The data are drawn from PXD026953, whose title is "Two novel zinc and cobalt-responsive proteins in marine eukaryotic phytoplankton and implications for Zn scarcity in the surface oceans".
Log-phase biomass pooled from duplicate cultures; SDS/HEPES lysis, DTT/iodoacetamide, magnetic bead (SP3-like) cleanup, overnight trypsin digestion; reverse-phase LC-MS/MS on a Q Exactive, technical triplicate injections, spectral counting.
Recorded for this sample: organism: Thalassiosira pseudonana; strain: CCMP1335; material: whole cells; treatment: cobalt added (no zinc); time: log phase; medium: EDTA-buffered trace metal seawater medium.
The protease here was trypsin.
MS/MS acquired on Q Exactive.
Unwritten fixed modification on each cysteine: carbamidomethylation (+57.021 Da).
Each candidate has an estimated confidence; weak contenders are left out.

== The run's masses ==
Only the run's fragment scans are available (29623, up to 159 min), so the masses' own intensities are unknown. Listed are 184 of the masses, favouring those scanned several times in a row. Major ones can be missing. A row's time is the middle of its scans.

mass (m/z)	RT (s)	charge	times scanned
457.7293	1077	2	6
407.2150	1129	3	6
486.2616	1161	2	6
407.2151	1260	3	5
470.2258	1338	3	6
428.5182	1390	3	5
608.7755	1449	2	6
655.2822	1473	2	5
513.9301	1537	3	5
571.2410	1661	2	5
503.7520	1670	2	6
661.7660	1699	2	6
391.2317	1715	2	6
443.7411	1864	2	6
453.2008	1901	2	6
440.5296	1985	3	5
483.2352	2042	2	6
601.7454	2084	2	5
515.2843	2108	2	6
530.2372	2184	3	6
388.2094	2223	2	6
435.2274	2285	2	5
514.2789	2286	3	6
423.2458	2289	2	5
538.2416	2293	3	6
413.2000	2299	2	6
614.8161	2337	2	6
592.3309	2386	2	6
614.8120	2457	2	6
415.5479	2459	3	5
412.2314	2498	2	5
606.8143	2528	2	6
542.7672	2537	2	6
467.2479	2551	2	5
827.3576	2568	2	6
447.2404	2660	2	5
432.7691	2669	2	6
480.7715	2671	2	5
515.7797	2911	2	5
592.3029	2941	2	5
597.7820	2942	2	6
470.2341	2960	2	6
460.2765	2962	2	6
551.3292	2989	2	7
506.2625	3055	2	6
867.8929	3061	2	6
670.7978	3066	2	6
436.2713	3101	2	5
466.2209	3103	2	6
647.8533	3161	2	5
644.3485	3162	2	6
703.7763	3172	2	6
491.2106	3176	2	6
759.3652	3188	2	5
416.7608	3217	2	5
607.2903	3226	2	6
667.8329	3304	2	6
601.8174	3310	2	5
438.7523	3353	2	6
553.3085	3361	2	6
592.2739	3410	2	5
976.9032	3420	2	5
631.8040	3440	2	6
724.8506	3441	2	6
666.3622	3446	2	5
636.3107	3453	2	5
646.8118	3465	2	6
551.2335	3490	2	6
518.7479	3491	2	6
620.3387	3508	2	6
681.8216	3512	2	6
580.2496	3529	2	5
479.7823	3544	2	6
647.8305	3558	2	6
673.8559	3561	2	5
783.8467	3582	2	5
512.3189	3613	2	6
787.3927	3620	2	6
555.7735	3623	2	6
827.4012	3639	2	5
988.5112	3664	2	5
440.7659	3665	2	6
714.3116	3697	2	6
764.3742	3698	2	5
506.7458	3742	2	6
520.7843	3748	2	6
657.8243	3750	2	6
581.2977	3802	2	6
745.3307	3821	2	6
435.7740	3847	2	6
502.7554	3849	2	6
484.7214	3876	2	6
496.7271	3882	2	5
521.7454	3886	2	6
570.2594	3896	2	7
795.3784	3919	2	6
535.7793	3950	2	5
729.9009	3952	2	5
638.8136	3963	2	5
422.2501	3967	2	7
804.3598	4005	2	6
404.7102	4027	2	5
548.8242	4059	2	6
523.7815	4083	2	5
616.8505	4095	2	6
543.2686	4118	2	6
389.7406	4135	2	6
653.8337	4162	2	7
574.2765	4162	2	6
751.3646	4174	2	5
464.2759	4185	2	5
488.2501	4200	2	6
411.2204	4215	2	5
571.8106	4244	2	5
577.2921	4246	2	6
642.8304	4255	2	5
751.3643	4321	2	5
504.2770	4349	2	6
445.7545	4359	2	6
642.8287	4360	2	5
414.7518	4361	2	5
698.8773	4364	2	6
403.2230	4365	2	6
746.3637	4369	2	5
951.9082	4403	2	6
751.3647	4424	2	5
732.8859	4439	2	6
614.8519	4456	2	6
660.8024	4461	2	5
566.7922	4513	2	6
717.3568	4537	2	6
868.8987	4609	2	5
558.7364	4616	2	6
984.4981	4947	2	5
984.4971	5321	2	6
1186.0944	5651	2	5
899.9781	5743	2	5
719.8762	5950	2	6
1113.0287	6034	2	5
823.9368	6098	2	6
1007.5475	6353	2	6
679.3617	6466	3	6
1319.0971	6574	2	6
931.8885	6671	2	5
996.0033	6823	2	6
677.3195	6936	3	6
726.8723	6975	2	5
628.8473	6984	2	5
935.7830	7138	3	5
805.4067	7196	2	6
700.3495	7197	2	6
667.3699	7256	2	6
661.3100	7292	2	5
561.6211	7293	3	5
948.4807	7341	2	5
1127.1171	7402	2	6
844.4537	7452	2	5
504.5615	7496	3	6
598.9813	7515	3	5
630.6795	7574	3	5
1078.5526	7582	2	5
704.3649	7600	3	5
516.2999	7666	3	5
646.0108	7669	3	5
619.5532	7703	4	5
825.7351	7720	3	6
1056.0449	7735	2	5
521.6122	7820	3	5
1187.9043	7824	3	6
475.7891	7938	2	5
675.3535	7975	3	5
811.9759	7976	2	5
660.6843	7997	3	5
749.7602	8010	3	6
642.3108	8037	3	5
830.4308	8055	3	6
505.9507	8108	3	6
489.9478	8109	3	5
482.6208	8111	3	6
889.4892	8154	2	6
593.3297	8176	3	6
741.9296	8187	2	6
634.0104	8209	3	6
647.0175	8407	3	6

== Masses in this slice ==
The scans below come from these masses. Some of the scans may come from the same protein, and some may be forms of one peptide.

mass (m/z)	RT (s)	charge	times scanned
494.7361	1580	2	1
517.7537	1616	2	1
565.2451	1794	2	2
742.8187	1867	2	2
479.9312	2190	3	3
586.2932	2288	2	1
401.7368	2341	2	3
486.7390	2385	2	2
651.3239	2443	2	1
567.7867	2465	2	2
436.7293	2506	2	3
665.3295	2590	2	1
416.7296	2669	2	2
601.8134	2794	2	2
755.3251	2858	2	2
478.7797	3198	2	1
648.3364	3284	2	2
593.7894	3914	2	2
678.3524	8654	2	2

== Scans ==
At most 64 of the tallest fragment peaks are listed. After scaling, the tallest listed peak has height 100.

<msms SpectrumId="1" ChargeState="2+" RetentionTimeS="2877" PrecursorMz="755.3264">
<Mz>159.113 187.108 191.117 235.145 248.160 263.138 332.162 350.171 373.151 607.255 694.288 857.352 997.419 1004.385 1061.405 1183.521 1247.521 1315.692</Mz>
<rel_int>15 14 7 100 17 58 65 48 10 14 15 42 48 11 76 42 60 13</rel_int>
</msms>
Fragment annotation:
y2 248.16
y5 607.26
y6 694.29
y7 857.35
y8 1004.39
y9 1061.41
y11 1247.52
b2 263.14
b3 350.17
b3-H2O 332.16
a2 235.15
int SV-CO 159.11
int SV 187.11
Ranked matches:
  VYSVGM[+15.9949]YSDDETK	0.99
From: Chalcone isomerase domain-containing protein (THAPSDRAFT_1254, B8BQE2, Thalassiosira pseudonana)

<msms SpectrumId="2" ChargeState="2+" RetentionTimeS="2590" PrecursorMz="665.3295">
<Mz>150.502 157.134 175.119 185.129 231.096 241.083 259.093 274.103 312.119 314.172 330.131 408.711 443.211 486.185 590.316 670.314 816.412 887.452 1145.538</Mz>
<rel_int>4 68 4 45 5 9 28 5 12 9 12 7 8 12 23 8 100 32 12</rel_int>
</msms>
Fragment annotation:
y6 590.32
y8 816.41
y8^2 408.71
y9 887.45
y11 1145.54
b2 185.13
b3 314.17
b4 443.21
a2 157.13
int EE-CO 231.10
int EE-H2O 241.08
int EE 259.09
int EGS 274.10
int EEA-H2O 312.12
int EEA 330.13
int PEGSD 486.19
Ranked matches:
  AIEEAPEGSDLAK	0.90
From: Mitochondrial alternative oxidase (AOX2, B8CF38, Thalassiosira pseudonana)

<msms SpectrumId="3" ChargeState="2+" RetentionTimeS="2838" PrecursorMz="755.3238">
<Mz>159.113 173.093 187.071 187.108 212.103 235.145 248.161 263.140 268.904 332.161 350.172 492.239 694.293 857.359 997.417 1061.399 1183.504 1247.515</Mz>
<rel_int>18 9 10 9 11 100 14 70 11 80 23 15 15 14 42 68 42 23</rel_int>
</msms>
The same precursor as scan 1. Shared peaks include that scan's b2, b3, y2, y6, y7, y9 and y11.
Fragment annotation:
y2 248.16
y4 492.24
y6 694.29
y7 857.36
y9 1061.40
y11 1247.52
b2 263.14
b3 350.17
y9-CH4SO 997.42
b3-H2O 332.16
a2 235.15
int SV-CO 159.11
int SV 187.11
Ranked matches:
  VYSVGM[+15.9949]YSDDETK	0.99
From: Chalcone isomerase domain-containing protein (THAPSDRAFT_1254, B8BQE2, Thalassiosira pseudonana)

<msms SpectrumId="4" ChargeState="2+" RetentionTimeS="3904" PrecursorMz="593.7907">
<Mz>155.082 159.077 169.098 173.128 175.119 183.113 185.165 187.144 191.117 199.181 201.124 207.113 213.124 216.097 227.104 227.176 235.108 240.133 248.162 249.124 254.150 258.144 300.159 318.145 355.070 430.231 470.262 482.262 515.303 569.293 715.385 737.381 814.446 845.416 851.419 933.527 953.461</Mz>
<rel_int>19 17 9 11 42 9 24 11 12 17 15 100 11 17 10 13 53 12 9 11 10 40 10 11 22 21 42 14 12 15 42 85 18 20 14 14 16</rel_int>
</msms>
Fragment annotation:
y2 248.16
y4 482.26
y5 569.29
y7 737.38
y8 851.42
b2 235.11
b3-H2O 318.15
a2 207.11
Ranked matches:
  SFTNPASSFTK	0.99
From: Bicarbonate transporter-like transmembrane domain-containing protein (THAPSDRAFT_270240, B8BQU6, Thalassiosira pseudonana)

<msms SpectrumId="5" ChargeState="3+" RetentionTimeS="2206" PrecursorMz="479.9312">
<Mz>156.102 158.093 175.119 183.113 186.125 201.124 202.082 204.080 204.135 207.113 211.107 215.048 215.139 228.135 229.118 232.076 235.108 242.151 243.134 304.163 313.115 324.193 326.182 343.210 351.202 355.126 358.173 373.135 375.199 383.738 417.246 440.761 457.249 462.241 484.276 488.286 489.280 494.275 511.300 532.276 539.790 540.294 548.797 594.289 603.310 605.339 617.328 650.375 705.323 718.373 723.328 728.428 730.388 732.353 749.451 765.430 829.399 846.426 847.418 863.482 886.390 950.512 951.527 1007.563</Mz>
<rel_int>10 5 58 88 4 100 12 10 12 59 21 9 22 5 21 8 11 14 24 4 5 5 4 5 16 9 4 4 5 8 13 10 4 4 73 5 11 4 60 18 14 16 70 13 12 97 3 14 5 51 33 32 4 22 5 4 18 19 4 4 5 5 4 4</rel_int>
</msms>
Fragment annotation:
y1 175.12
y3 343.21
y5 511.30
y7^2 383.74
y8^2 440.76
y9^2 484.28
y10^2 548.80
y11^2 605.34
b2 229.12
y1-NH3 158.09
y3-NH3 326.18
y5-NH3 494.28
y6-NH3 650.38
y8-NH3 863.48
y9-NH3 950.51
b2-H2O 211.11
b3-H2O 324.19
a2 201.12
int SN 202.08
int LE-CO 215.14
int LE 243.13
int SNVR 457.25
Ranked matches:
  EVLESNVRPAPAR	0.99
From: 60S acidic ribosomal protein P0 (THAPSDRAFT_25812, B8CG46, Thalassiosira pseudonana)
Apparently also in the isolation window: LNEADIER, charge 2, m/z 480.24; its peaks: b2 228.14, y2 304.16, y3 417.25, y4 532.28, y5 603.31, y6 732.35

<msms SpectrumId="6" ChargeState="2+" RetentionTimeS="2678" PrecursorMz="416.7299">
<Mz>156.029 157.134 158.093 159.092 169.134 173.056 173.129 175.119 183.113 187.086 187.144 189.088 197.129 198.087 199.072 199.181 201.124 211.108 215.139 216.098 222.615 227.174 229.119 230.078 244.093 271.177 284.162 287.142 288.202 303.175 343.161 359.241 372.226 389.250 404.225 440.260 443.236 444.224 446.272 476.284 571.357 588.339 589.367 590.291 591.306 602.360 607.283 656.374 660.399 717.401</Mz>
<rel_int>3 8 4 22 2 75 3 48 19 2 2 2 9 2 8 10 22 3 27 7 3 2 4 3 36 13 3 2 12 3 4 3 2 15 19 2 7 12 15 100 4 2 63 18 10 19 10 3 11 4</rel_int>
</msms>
Fragment annotation:
y1 175.12
y2 288.20
y3 389.25
y4 476.28
y5 589.37
y6 660.40
b2 173.06
b3 244.09
y1-NH3 158.09
y2-NH3 271.18
y3-NH3 372.23
y5-H2O 571.36
a3 216.10
int LS-CO 173.13
int LS-H2O 183.11
int TL-CO 187.14
int ST 189.09
int TL-H2O 197.13
int LS 201.12
int TL 215.14
Ranked matches:
  DGALSTLR	0.99
From: Chalcone isomerase domain-containing protein (THAPSDRAFT_1254, B8BQE2, Thalassiosira pseudonana)

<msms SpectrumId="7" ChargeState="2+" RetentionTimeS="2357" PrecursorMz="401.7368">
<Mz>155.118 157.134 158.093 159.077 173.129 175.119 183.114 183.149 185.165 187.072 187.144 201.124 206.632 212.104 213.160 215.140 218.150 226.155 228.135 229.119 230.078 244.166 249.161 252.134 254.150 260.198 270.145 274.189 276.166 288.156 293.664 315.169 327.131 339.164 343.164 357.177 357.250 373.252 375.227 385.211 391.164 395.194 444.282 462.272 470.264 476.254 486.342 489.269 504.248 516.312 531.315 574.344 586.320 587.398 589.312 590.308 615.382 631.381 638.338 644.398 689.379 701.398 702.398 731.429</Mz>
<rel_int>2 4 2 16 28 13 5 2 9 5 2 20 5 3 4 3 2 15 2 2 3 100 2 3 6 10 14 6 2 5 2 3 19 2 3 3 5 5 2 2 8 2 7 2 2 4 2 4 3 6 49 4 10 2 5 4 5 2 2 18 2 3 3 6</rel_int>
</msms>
Fragment annotation:
y2 244.17
y3 357.25
y4 444.28
y5 531.32
y6 644.40
y7 731.43
b2 159.08
y2-H2O 226.16
b3-H2O 254.15
int SI-CO 173.13
int SI-H2O 183.11
int SI 201.12
int SIS-H2O 270.15
int SIS 288.16
int SSIP 385.21
Ranked matches:
  ASISSIPK	0.99
From: Chalcone isomerase domain-containing protein (THAPSDRAFT_1254, B8BQE2, Thalassiosira pseudonana)

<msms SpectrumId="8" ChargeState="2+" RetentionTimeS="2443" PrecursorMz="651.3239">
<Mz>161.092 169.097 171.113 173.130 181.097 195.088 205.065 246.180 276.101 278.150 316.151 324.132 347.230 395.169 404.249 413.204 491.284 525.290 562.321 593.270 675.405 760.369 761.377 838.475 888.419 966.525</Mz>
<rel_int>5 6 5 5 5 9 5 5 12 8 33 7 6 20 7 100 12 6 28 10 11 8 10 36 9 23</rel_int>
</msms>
Fragment annotation:
y2 246.18
y3 347.23
y4 404.25
y5 491.28
y6 562.32
y7 675.41
y8 838.48
y10 966.53
a2 161.09
int M[+15.9949]GA 276.10
Ranked matches:
  STM[+15.9949]GAYIASGTVK	0.99
From: proteasome endopeptidase complex (PSB5, B8C2X1, Thalassiosira pseudonana)

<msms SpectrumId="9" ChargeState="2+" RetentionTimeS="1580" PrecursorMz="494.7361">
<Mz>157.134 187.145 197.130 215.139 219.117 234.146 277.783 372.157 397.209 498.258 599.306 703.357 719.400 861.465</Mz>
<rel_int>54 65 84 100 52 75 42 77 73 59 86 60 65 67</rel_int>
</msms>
Fragment annotation:
y2 234.15
y3 397.21
y4 498.26
y5 599.31
b3-H2O 372.16
a2 215.14
Ranked matches:
  ELM[+15.9949]TTYSK	0.99
From: 60S acidic ribosomal protein P0 (THAPSDRAFT_25812, B8CG46, Thalassiosira pseudonana)

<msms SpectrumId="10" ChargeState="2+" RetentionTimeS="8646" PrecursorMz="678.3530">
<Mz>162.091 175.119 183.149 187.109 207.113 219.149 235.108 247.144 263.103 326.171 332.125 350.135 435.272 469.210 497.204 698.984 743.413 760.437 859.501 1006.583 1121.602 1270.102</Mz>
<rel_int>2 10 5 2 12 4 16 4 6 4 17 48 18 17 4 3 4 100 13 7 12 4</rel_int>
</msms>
Fragment annotation:
y1 175.12
y3 435.27
y6 760.44
y7 859.50
y8 1006.58
y9 1121.60
b2 235.11
b3 350.14
b4 497.20
y6-NH3 743.41
b3-H2O 332.13
a2 207.11
a4 469.21
int FV-CO 219.15
int FV 247.14
int DF 263.10
int PID 326.17
Ranked matches:
  FSDFVPIDFLR	0.99
From: Fucoxanthin chl a/c light-harvesting protein (Lhcr4, B8C0K3, Thalassiosira pseudonana)

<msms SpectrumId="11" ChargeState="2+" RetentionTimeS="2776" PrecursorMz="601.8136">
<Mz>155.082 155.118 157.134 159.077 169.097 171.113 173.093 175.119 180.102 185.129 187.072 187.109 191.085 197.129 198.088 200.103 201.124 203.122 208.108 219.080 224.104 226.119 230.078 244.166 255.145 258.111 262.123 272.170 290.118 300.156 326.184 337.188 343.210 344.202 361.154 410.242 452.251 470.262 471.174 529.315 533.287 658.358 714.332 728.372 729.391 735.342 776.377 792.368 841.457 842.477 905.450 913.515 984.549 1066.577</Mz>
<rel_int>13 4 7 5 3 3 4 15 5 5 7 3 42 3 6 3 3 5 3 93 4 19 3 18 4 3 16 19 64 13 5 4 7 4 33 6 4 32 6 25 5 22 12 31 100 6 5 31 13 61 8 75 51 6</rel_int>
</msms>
Fragment annotation:
y1 175.12
y2 272.17
y3 343.21
y5 529.32
y6 658.36
y7 729.39
y8 842.48
y9 913.52
y10 984.55
b2 219.08
b3 290.12
b4 361.15
y2-NH3 255.15
y3-NH3 326.18
b2-CH4SO 155.08
b3-CH4SO 226.12
b5-CH4SO 410.24
a2 191.09
a3 262.12
int AI-CO 157.13
int AP 169.10
int VA 171.11
int AI 185.13
int SV 187.11
Ranked matches:
  M[+15.9949]AAAIAESVAPR	0.99
From: Chalcone isomerase domain-containing protein (THAPSDRAFT_1254, B8BQE2, Thalassiosira pseudonana)

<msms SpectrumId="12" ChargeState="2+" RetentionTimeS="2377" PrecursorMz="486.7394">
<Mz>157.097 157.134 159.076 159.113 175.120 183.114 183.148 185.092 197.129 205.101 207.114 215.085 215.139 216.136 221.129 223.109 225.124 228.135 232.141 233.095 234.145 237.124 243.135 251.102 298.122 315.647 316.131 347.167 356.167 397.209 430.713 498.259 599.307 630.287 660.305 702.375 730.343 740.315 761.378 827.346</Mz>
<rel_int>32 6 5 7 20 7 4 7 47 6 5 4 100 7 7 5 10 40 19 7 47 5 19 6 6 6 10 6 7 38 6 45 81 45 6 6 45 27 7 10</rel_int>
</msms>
Compared with scan 9, this peptide measures about 15.99 Da lighter. Recurring here: scan 9's y2, y3, y4 and y5.
Fragment annotation:
y2 234.15
y3 397.21
y4 498.26
y5 599.31
y6 730.34
b2 243.14
y2-H2O 216.14
b2-H2O 225.12
b3-H2O 356.17
a2 215.14
int MT-CO 205.10
int MT-H2O 215.09
int YS-CO 223.11
int MT 233.10
int YS 251.10
Ranked matches:
  ELMTTYSK	0.99
From: 60S acidic ribosomal protein P0 (THAPSDRAFT_25812, B8CG46, Thalassiosira pseudonana)

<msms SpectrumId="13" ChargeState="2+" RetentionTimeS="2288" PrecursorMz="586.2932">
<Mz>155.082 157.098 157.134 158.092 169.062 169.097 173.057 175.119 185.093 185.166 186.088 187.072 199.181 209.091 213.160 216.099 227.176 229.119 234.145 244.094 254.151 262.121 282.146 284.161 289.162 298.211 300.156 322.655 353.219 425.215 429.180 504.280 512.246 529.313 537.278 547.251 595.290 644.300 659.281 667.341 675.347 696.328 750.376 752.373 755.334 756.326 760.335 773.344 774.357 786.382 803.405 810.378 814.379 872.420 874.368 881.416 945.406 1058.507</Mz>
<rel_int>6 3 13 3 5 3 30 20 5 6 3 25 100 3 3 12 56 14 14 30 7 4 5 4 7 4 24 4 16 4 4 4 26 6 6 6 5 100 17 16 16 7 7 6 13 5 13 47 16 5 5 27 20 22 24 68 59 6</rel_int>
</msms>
Fragment annotation:
y1 175.12
y3 425.22
y4 512.25
y5 659.28
y6 760.34
y7 874.37
y8 945.41
y9 1058.51
b2 227.18
b3 298.21
y1-NH3 158.09
y6-CH4SO 696.33
y7-CH4SO 810.38
y7-NH3^2 429.18
y8-CH4SO 881.42
a2 199.18
Ranked matches:
  LLANTM[+15.9949]SSYR	0.99
From: proteasome endopeptidase complex (PSB5, B8C2X1, Thalassiosira pseudonana)

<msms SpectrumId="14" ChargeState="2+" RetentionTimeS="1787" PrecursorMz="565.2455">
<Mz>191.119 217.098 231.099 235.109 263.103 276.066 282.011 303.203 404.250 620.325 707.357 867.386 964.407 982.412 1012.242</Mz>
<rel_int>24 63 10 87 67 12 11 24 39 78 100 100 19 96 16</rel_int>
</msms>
Fragment annotation:
y3 303.20
y4 404.25
y6 620.33
y7 707.36
y8 867.39
y9 982.41
b2 263.10
y9-H2O 964.41
a2 235.11
int ET 231.10
int DC 276.07
Ranked matches:
  FDCSSETGVK	0.99
From: Chalcone isomerase domain-containing protein (THAPSDRAFT_1254, B8BQE2, Thalassiosira pseudonana)

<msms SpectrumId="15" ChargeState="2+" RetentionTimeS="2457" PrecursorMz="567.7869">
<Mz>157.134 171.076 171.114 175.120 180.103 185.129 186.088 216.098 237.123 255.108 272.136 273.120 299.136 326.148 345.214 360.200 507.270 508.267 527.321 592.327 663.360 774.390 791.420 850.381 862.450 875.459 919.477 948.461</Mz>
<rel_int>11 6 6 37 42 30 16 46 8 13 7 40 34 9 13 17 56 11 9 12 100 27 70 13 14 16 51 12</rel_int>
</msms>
Fragment annotation:
y1 175.12
y3 360.20
y4 507.27
y6 663.36
y7 791.42
y8 862.45
y9 919.48
b2 216.10
b3 273.12
y2-NH3 272.14
y7-NH3 774.39
b3-H2O 255.11
b4-H2O 326.15
int QG 186.09
Ranked matches:
  TNGAQGVFANR	0.99
From: ATP-grasp domain-containing protein (THAPSDRAFT_21612, B8BWX4, Thalassiosira pseudonana)

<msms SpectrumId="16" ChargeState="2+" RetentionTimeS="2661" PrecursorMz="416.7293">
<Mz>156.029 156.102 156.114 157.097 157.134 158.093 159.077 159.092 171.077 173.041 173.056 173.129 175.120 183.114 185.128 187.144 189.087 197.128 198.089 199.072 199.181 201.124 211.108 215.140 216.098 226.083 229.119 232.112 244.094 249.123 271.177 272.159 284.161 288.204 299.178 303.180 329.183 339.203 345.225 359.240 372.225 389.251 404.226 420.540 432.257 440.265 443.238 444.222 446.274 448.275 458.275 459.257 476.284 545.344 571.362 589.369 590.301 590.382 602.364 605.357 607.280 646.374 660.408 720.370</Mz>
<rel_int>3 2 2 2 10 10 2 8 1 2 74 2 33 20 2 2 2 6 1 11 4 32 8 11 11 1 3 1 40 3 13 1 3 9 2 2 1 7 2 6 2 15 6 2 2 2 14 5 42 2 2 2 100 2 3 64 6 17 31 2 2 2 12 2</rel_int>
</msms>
The same precursor as scan 6 and at about the same time. The peaks in common include scan 6's b2, b3, y1, y2, y3, y4, y5 and y6.
Fragment annotation:
y1 175.12
y2 288.20
y3 389.25
y4 476.28
y5 589.37
y6 660.41
b2 173.06
b3 244.09
y1-NH3 158.09
y2-NH3 271.18
y3-NH3 372.23
y4-H2O 458.28
y4-NH3 459.26
y5-H2O 571.36
b3-H2O 226.08
a3 216.10
int AL-CO 157.13
int ST-H2O 171.08
int LS-CO 173.13
int LS-H2O 183.11
int AL 185.13
int TL-CO 187.14
int ST 189.09
int TL-H2O 197.13
int LS 201.12
int TL 215.14
int ALS 272.16
int GALS 329.18
Ranked matches:
  DGALSTLR	0.99
From: Chalcone isomerase domain-containing protein (THAPSDRAFT_1254, B8BQE2, Thalassiosira pseudonana)

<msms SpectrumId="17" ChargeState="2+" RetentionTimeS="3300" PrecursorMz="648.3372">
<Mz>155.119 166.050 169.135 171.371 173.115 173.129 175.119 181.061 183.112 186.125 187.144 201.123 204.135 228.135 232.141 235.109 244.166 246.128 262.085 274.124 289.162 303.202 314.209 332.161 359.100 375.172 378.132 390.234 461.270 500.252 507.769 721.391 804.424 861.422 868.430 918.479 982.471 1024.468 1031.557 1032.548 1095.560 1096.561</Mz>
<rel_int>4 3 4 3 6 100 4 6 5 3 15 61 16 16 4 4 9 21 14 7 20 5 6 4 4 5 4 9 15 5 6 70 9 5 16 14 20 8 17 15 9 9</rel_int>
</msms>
Fragment annotation:
y2 204.14
y3 303.20
y4 390.23
y5 461.27
y7 721.39
y8 868.43
y9 982.47
y10 1095.56
b2 201.12
b3 314.21
y2-H2O 186.13
y8-CH4SO 804.42
y10-CH4SO 1031.56
b2-H2O 183.11
a2 173.13
int LN 228.14
int YA 235.11
int NM[+15.9949] 262.09
int PYA 332.16
int LNM[+15.9949] 375.17
y10+i 1096.56
Ranked matches:
  TVLNM[+15.9949]PYASVGK	0.99
From: Uncharacterized protein (THAPSDRAFT_25861, B8CGE1, Thalassiosira pseudonana)

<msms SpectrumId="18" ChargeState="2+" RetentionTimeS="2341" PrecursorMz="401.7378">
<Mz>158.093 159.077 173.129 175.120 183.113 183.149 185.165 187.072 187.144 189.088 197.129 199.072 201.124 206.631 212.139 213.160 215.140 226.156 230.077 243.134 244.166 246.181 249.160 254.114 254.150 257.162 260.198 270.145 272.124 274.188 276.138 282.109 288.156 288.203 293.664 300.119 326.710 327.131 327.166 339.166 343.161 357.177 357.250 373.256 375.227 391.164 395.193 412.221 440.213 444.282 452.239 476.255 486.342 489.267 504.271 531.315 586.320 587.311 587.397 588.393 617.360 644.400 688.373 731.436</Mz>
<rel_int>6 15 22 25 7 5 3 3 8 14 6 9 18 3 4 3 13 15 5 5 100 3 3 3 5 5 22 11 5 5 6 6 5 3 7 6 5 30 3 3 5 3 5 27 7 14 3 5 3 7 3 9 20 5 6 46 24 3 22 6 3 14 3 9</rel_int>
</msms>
The same precursor as scan 7 and at about the same time. Recurring here: that scan's b2, y2, y3, y4, y5, y6 and y7.
Fragment annotation:
y2 244.17
y3 357.25
y4 444.28
y5 531.32
y6 644.40
y7 731.44
b2 159.08
y2-H2O 226.16
b3-H2O 254.15
int SIS-H2O 270.15
int SIS 288.16
Ranked matches:
  ASISSIPK	0.99
From: Chalcone isomerase domain-containing protein (THAPSDRAFT_1254, B8BQE2, Thalassiosira pseudonana)

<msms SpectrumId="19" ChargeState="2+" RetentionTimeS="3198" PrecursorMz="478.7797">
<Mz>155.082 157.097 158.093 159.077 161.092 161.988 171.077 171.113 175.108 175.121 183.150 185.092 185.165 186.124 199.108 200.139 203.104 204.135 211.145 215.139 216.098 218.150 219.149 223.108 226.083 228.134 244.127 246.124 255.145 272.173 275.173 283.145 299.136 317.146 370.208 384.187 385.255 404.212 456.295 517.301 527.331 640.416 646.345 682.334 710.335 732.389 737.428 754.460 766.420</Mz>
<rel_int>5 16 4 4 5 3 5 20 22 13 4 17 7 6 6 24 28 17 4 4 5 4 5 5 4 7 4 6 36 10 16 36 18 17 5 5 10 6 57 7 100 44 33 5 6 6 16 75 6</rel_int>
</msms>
Fragment annotation:
y1 175.12
y2 272.17
y3 385.26
y4 456.30
y5 527.33
y6 640.42
y7 754.46
b2 203.10
b3 317.15
y1-NH3 158.09
y2-NH3 255.15
y7-NH3 737.43
b2-H2O 185.09
b3-H2O 299.14
a2 175.11
int LP-CO 183.15
int NL-CO 200.14
int LP 211.15
int TN 216.10
int NL 228.13
int NLAA 370.21
Ranked matches:
  TTNLAALPR	0.99
From: Uncharacterized protein (THAPSDRAFT_4516, B8BZH8, Thalassiosira pseudonana)

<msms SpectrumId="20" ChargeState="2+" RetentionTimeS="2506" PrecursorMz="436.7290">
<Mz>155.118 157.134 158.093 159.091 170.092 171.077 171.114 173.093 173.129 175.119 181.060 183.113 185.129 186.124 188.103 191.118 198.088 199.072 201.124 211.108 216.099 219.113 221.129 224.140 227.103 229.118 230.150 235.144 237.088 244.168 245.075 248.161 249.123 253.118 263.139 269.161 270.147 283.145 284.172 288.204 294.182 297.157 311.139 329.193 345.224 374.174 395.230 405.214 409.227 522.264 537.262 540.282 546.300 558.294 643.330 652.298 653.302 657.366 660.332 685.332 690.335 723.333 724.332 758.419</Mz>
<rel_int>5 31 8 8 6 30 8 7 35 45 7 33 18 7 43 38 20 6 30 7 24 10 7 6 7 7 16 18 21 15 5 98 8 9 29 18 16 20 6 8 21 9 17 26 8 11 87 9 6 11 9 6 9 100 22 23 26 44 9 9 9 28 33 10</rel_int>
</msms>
Fragment annotation:
y2 248.16
y3 395.23
y4 558.29
y5 657.37
y6 758.42
b2 216.10
y2-H2O 230.15
y4-H2O 540.28
b2-H2O 198.09
b2-NH3 199.07
b3-H2O 297.16
a2 188.10
Ranked matches:
  NTVYFTK	0.98
From: Bicarbonate transporter-like transmembrane domain-containing protein (THAPSDRAFT_270240, B8BQU6, Thalassiosira pseudonana)

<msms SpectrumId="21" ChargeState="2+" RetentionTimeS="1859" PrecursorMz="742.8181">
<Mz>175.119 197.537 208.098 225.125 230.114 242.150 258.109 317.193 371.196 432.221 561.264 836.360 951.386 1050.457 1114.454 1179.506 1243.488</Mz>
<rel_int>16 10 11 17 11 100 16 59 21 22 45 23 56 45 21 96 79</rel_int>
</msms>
Fragment annotation:
y1 175.12
y3 317.19
y4 432.22
y5 561.26
y7 836.36
y8 951.39
y9 1114.45
y10 1243.49
b2 242.15
b3 371.20
y9-CH4SO 1050.46
b2-NH3 225.13
int QE-CO 230.11
int QE 258.11
Ranked matches:
  IQEYDQM[+15.9949]EDAAR	0.99
From: Uncharacterized protein (THAPSDRAFT_25861, B8CGE1, Thalassiosira pseudonana)

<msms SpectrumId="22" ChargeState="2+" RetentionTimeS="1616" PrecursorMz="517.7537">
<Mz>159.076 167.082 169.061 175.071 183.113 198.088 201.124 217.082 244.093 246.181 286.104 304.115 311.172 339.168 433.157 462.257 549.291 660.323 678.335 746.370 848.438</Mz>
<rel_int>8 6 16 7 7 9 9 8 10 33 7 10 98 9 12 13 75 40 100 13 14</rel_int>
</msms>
Fragment annotation:
y2 246.18
y4 462.26
y5 549.29
y6 678.34
y8 848.44
b3 244.09
y6-H2O 660.32
b2-H2O 169.06
b4-H2O 339.17
a2 159.08
int SS 175.07
int ES 217.08
int ESS-H2O 286.10
int ESS 304.12
int ESSE 433.16
Ranked matches:
  EGGIESSEVK	0.99
From: Coatomer subunit delta (COP5, B8BV63, Thalassiosira pseudonana)

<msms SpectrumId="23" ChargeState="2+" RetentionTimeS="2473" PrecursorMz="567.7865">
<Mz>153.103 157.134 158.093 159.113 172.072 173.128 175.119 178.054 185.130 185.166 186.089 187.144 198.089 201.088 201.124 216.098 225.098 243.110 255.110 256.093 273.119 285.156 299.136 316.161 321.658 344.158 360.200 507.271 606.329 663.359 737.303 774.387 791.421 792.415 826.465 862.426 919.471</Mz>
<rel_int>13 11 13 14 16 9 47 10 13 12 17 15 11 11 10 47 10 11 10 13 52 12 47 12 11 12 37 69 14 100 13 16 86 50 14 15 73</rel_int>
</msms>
The same precursor as scan 15 and at about the same time. The peaks in common include scan 15's b2, b3, y1, y3, y4, y6, y7 and y9.
Fragment annotation:
y1 175.12
y3 360.20
y4 507.27
y5 606.33
y6 663.36
y7 791.42
y9 919.47
b2 216.10
b3 273.12
b4 344.16
y1-NH3 158.09
y7-NH3 774.39
b2-H2O 198.09
b3-H2O 255.11
b3-NH3 256.09
a4 316.16
int NG 172.07
int QG 186.09
int NGA 243.11
int QGV 285.16
Ranked matches:
  TNGAQGVFANR	0.99
From: ATP-grasp domain-containing protein (THAPSDRAFT_21612, B8BWX4, Thalassiosira pseudonana)

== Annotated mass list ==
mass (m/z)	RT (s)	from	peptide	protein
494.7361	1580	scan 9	ELM[+15.9949]TTYSK	60S acidic ribosomal protein P0 (B8CG46)
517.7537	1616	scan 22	EGGIESSEVK	COP5
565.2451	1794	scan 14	FDCSSETGVK	Chalcone isomerase domain-containing protein (B8BQE2)
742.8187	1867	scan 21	IQEYDQM[+15.9949]EDAAR	Uncharacterized protein (B8CGE1)
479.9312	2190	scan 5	EVLESNVRPAPAR	60S acidic ribosomal protein P0 (B8CG46)
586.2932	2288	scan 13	LLANTM[+15.9949]SSYR	PSB5
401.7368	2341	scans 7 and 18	ASISSIPK	Chalcone isomerase domain-containing protein (B8BQE2)
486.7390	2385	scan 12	ELMTTYSK	60S acidic ribosomal protein P0 (B8CG46)
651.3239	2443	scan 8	STM[+15.9949]GAYIASGTVK	PSB5
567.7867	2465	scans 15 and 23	TNGAQGVFANR	ATP-grasp domain-containing protein (B8BWX4)
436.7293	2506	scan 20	NTVYFTK	Bicarbonate transporter-like transmembrane domain-containing protein (B8BQU6)
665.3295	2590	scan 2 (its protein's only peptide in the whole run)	AIEEAPEGSDLAK	AOX2 (rests on one peptide)
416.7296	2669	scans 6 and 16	DGALSTLR	Chalcone isomerase domain-containing protein (B8BQE2)
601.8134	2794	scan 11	M[+15.9949]AAAIAESVAPR	Chalcone isomerase domain-containing protein (B8BQE2)
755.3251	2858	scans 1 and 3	VYSVGM[+15.9949]YSDDETK	Chalcone isomerase domain-containing protein (B8BQE2)
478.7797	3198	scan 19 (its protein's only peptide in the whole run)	TTNLAALPR	Uncharacterized protein (B8BZH8) (rests on one peptide)
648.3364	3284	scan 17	TVLNM[+15.9949]PYASVGK	Uncharacterized protein (B8CGE1)
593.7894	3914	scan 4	SFTNPASSFTK	Bicarbonate transporter-like transmembrane domain-containing protein (B8BQU6)
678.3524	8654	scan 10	FSDFVPIDFLR	Lhcr4

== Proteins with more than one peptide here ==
- Scans 1, 3, 6, 7, 11, 14, 16 and 18: 5 peptides of Chalcone isomerase domain-containing protein (THAPSDRAFT_1254, B8BQE2, Thalassiosira pseudonana). These scans cover residues 62-82, 86-93, 117-128 and 160-169 of its 211 residues.
- Scans 4 and 20: 2 peptides of Bicarbonate transporter-like transmembrane domain-containing protein (THAPSDRAFT_270240, B8BQU6, Thalassiosira pseudonana). These scans cover residues 245-255 and 278-284 of its 336 residues.
- Scans 5, 9 and 12: 2 peptides of 60S acidic ribosomal protein P0 (THAPSDRAFT_25812, B8CG46, Thalassiosira pseudonana). These scans cover residues 17-24 and 100-112 of its 323 residues.
- Scans 8 and 13: 2 peptides of proteasome endopeptidase complex (PSB5, B8C2X1, Thalassiosira pseudonana). These scans cover residues 86-98 and 148-157 of its 276 residues.
- Scans 17 and 21: 2 peptides of Uncharacterized protein (THAPSDRAFT_25861, B8CGE1, Thalassiosira pseudonana). These scans cover residues 54-65 and 289-300 of its 325 residues.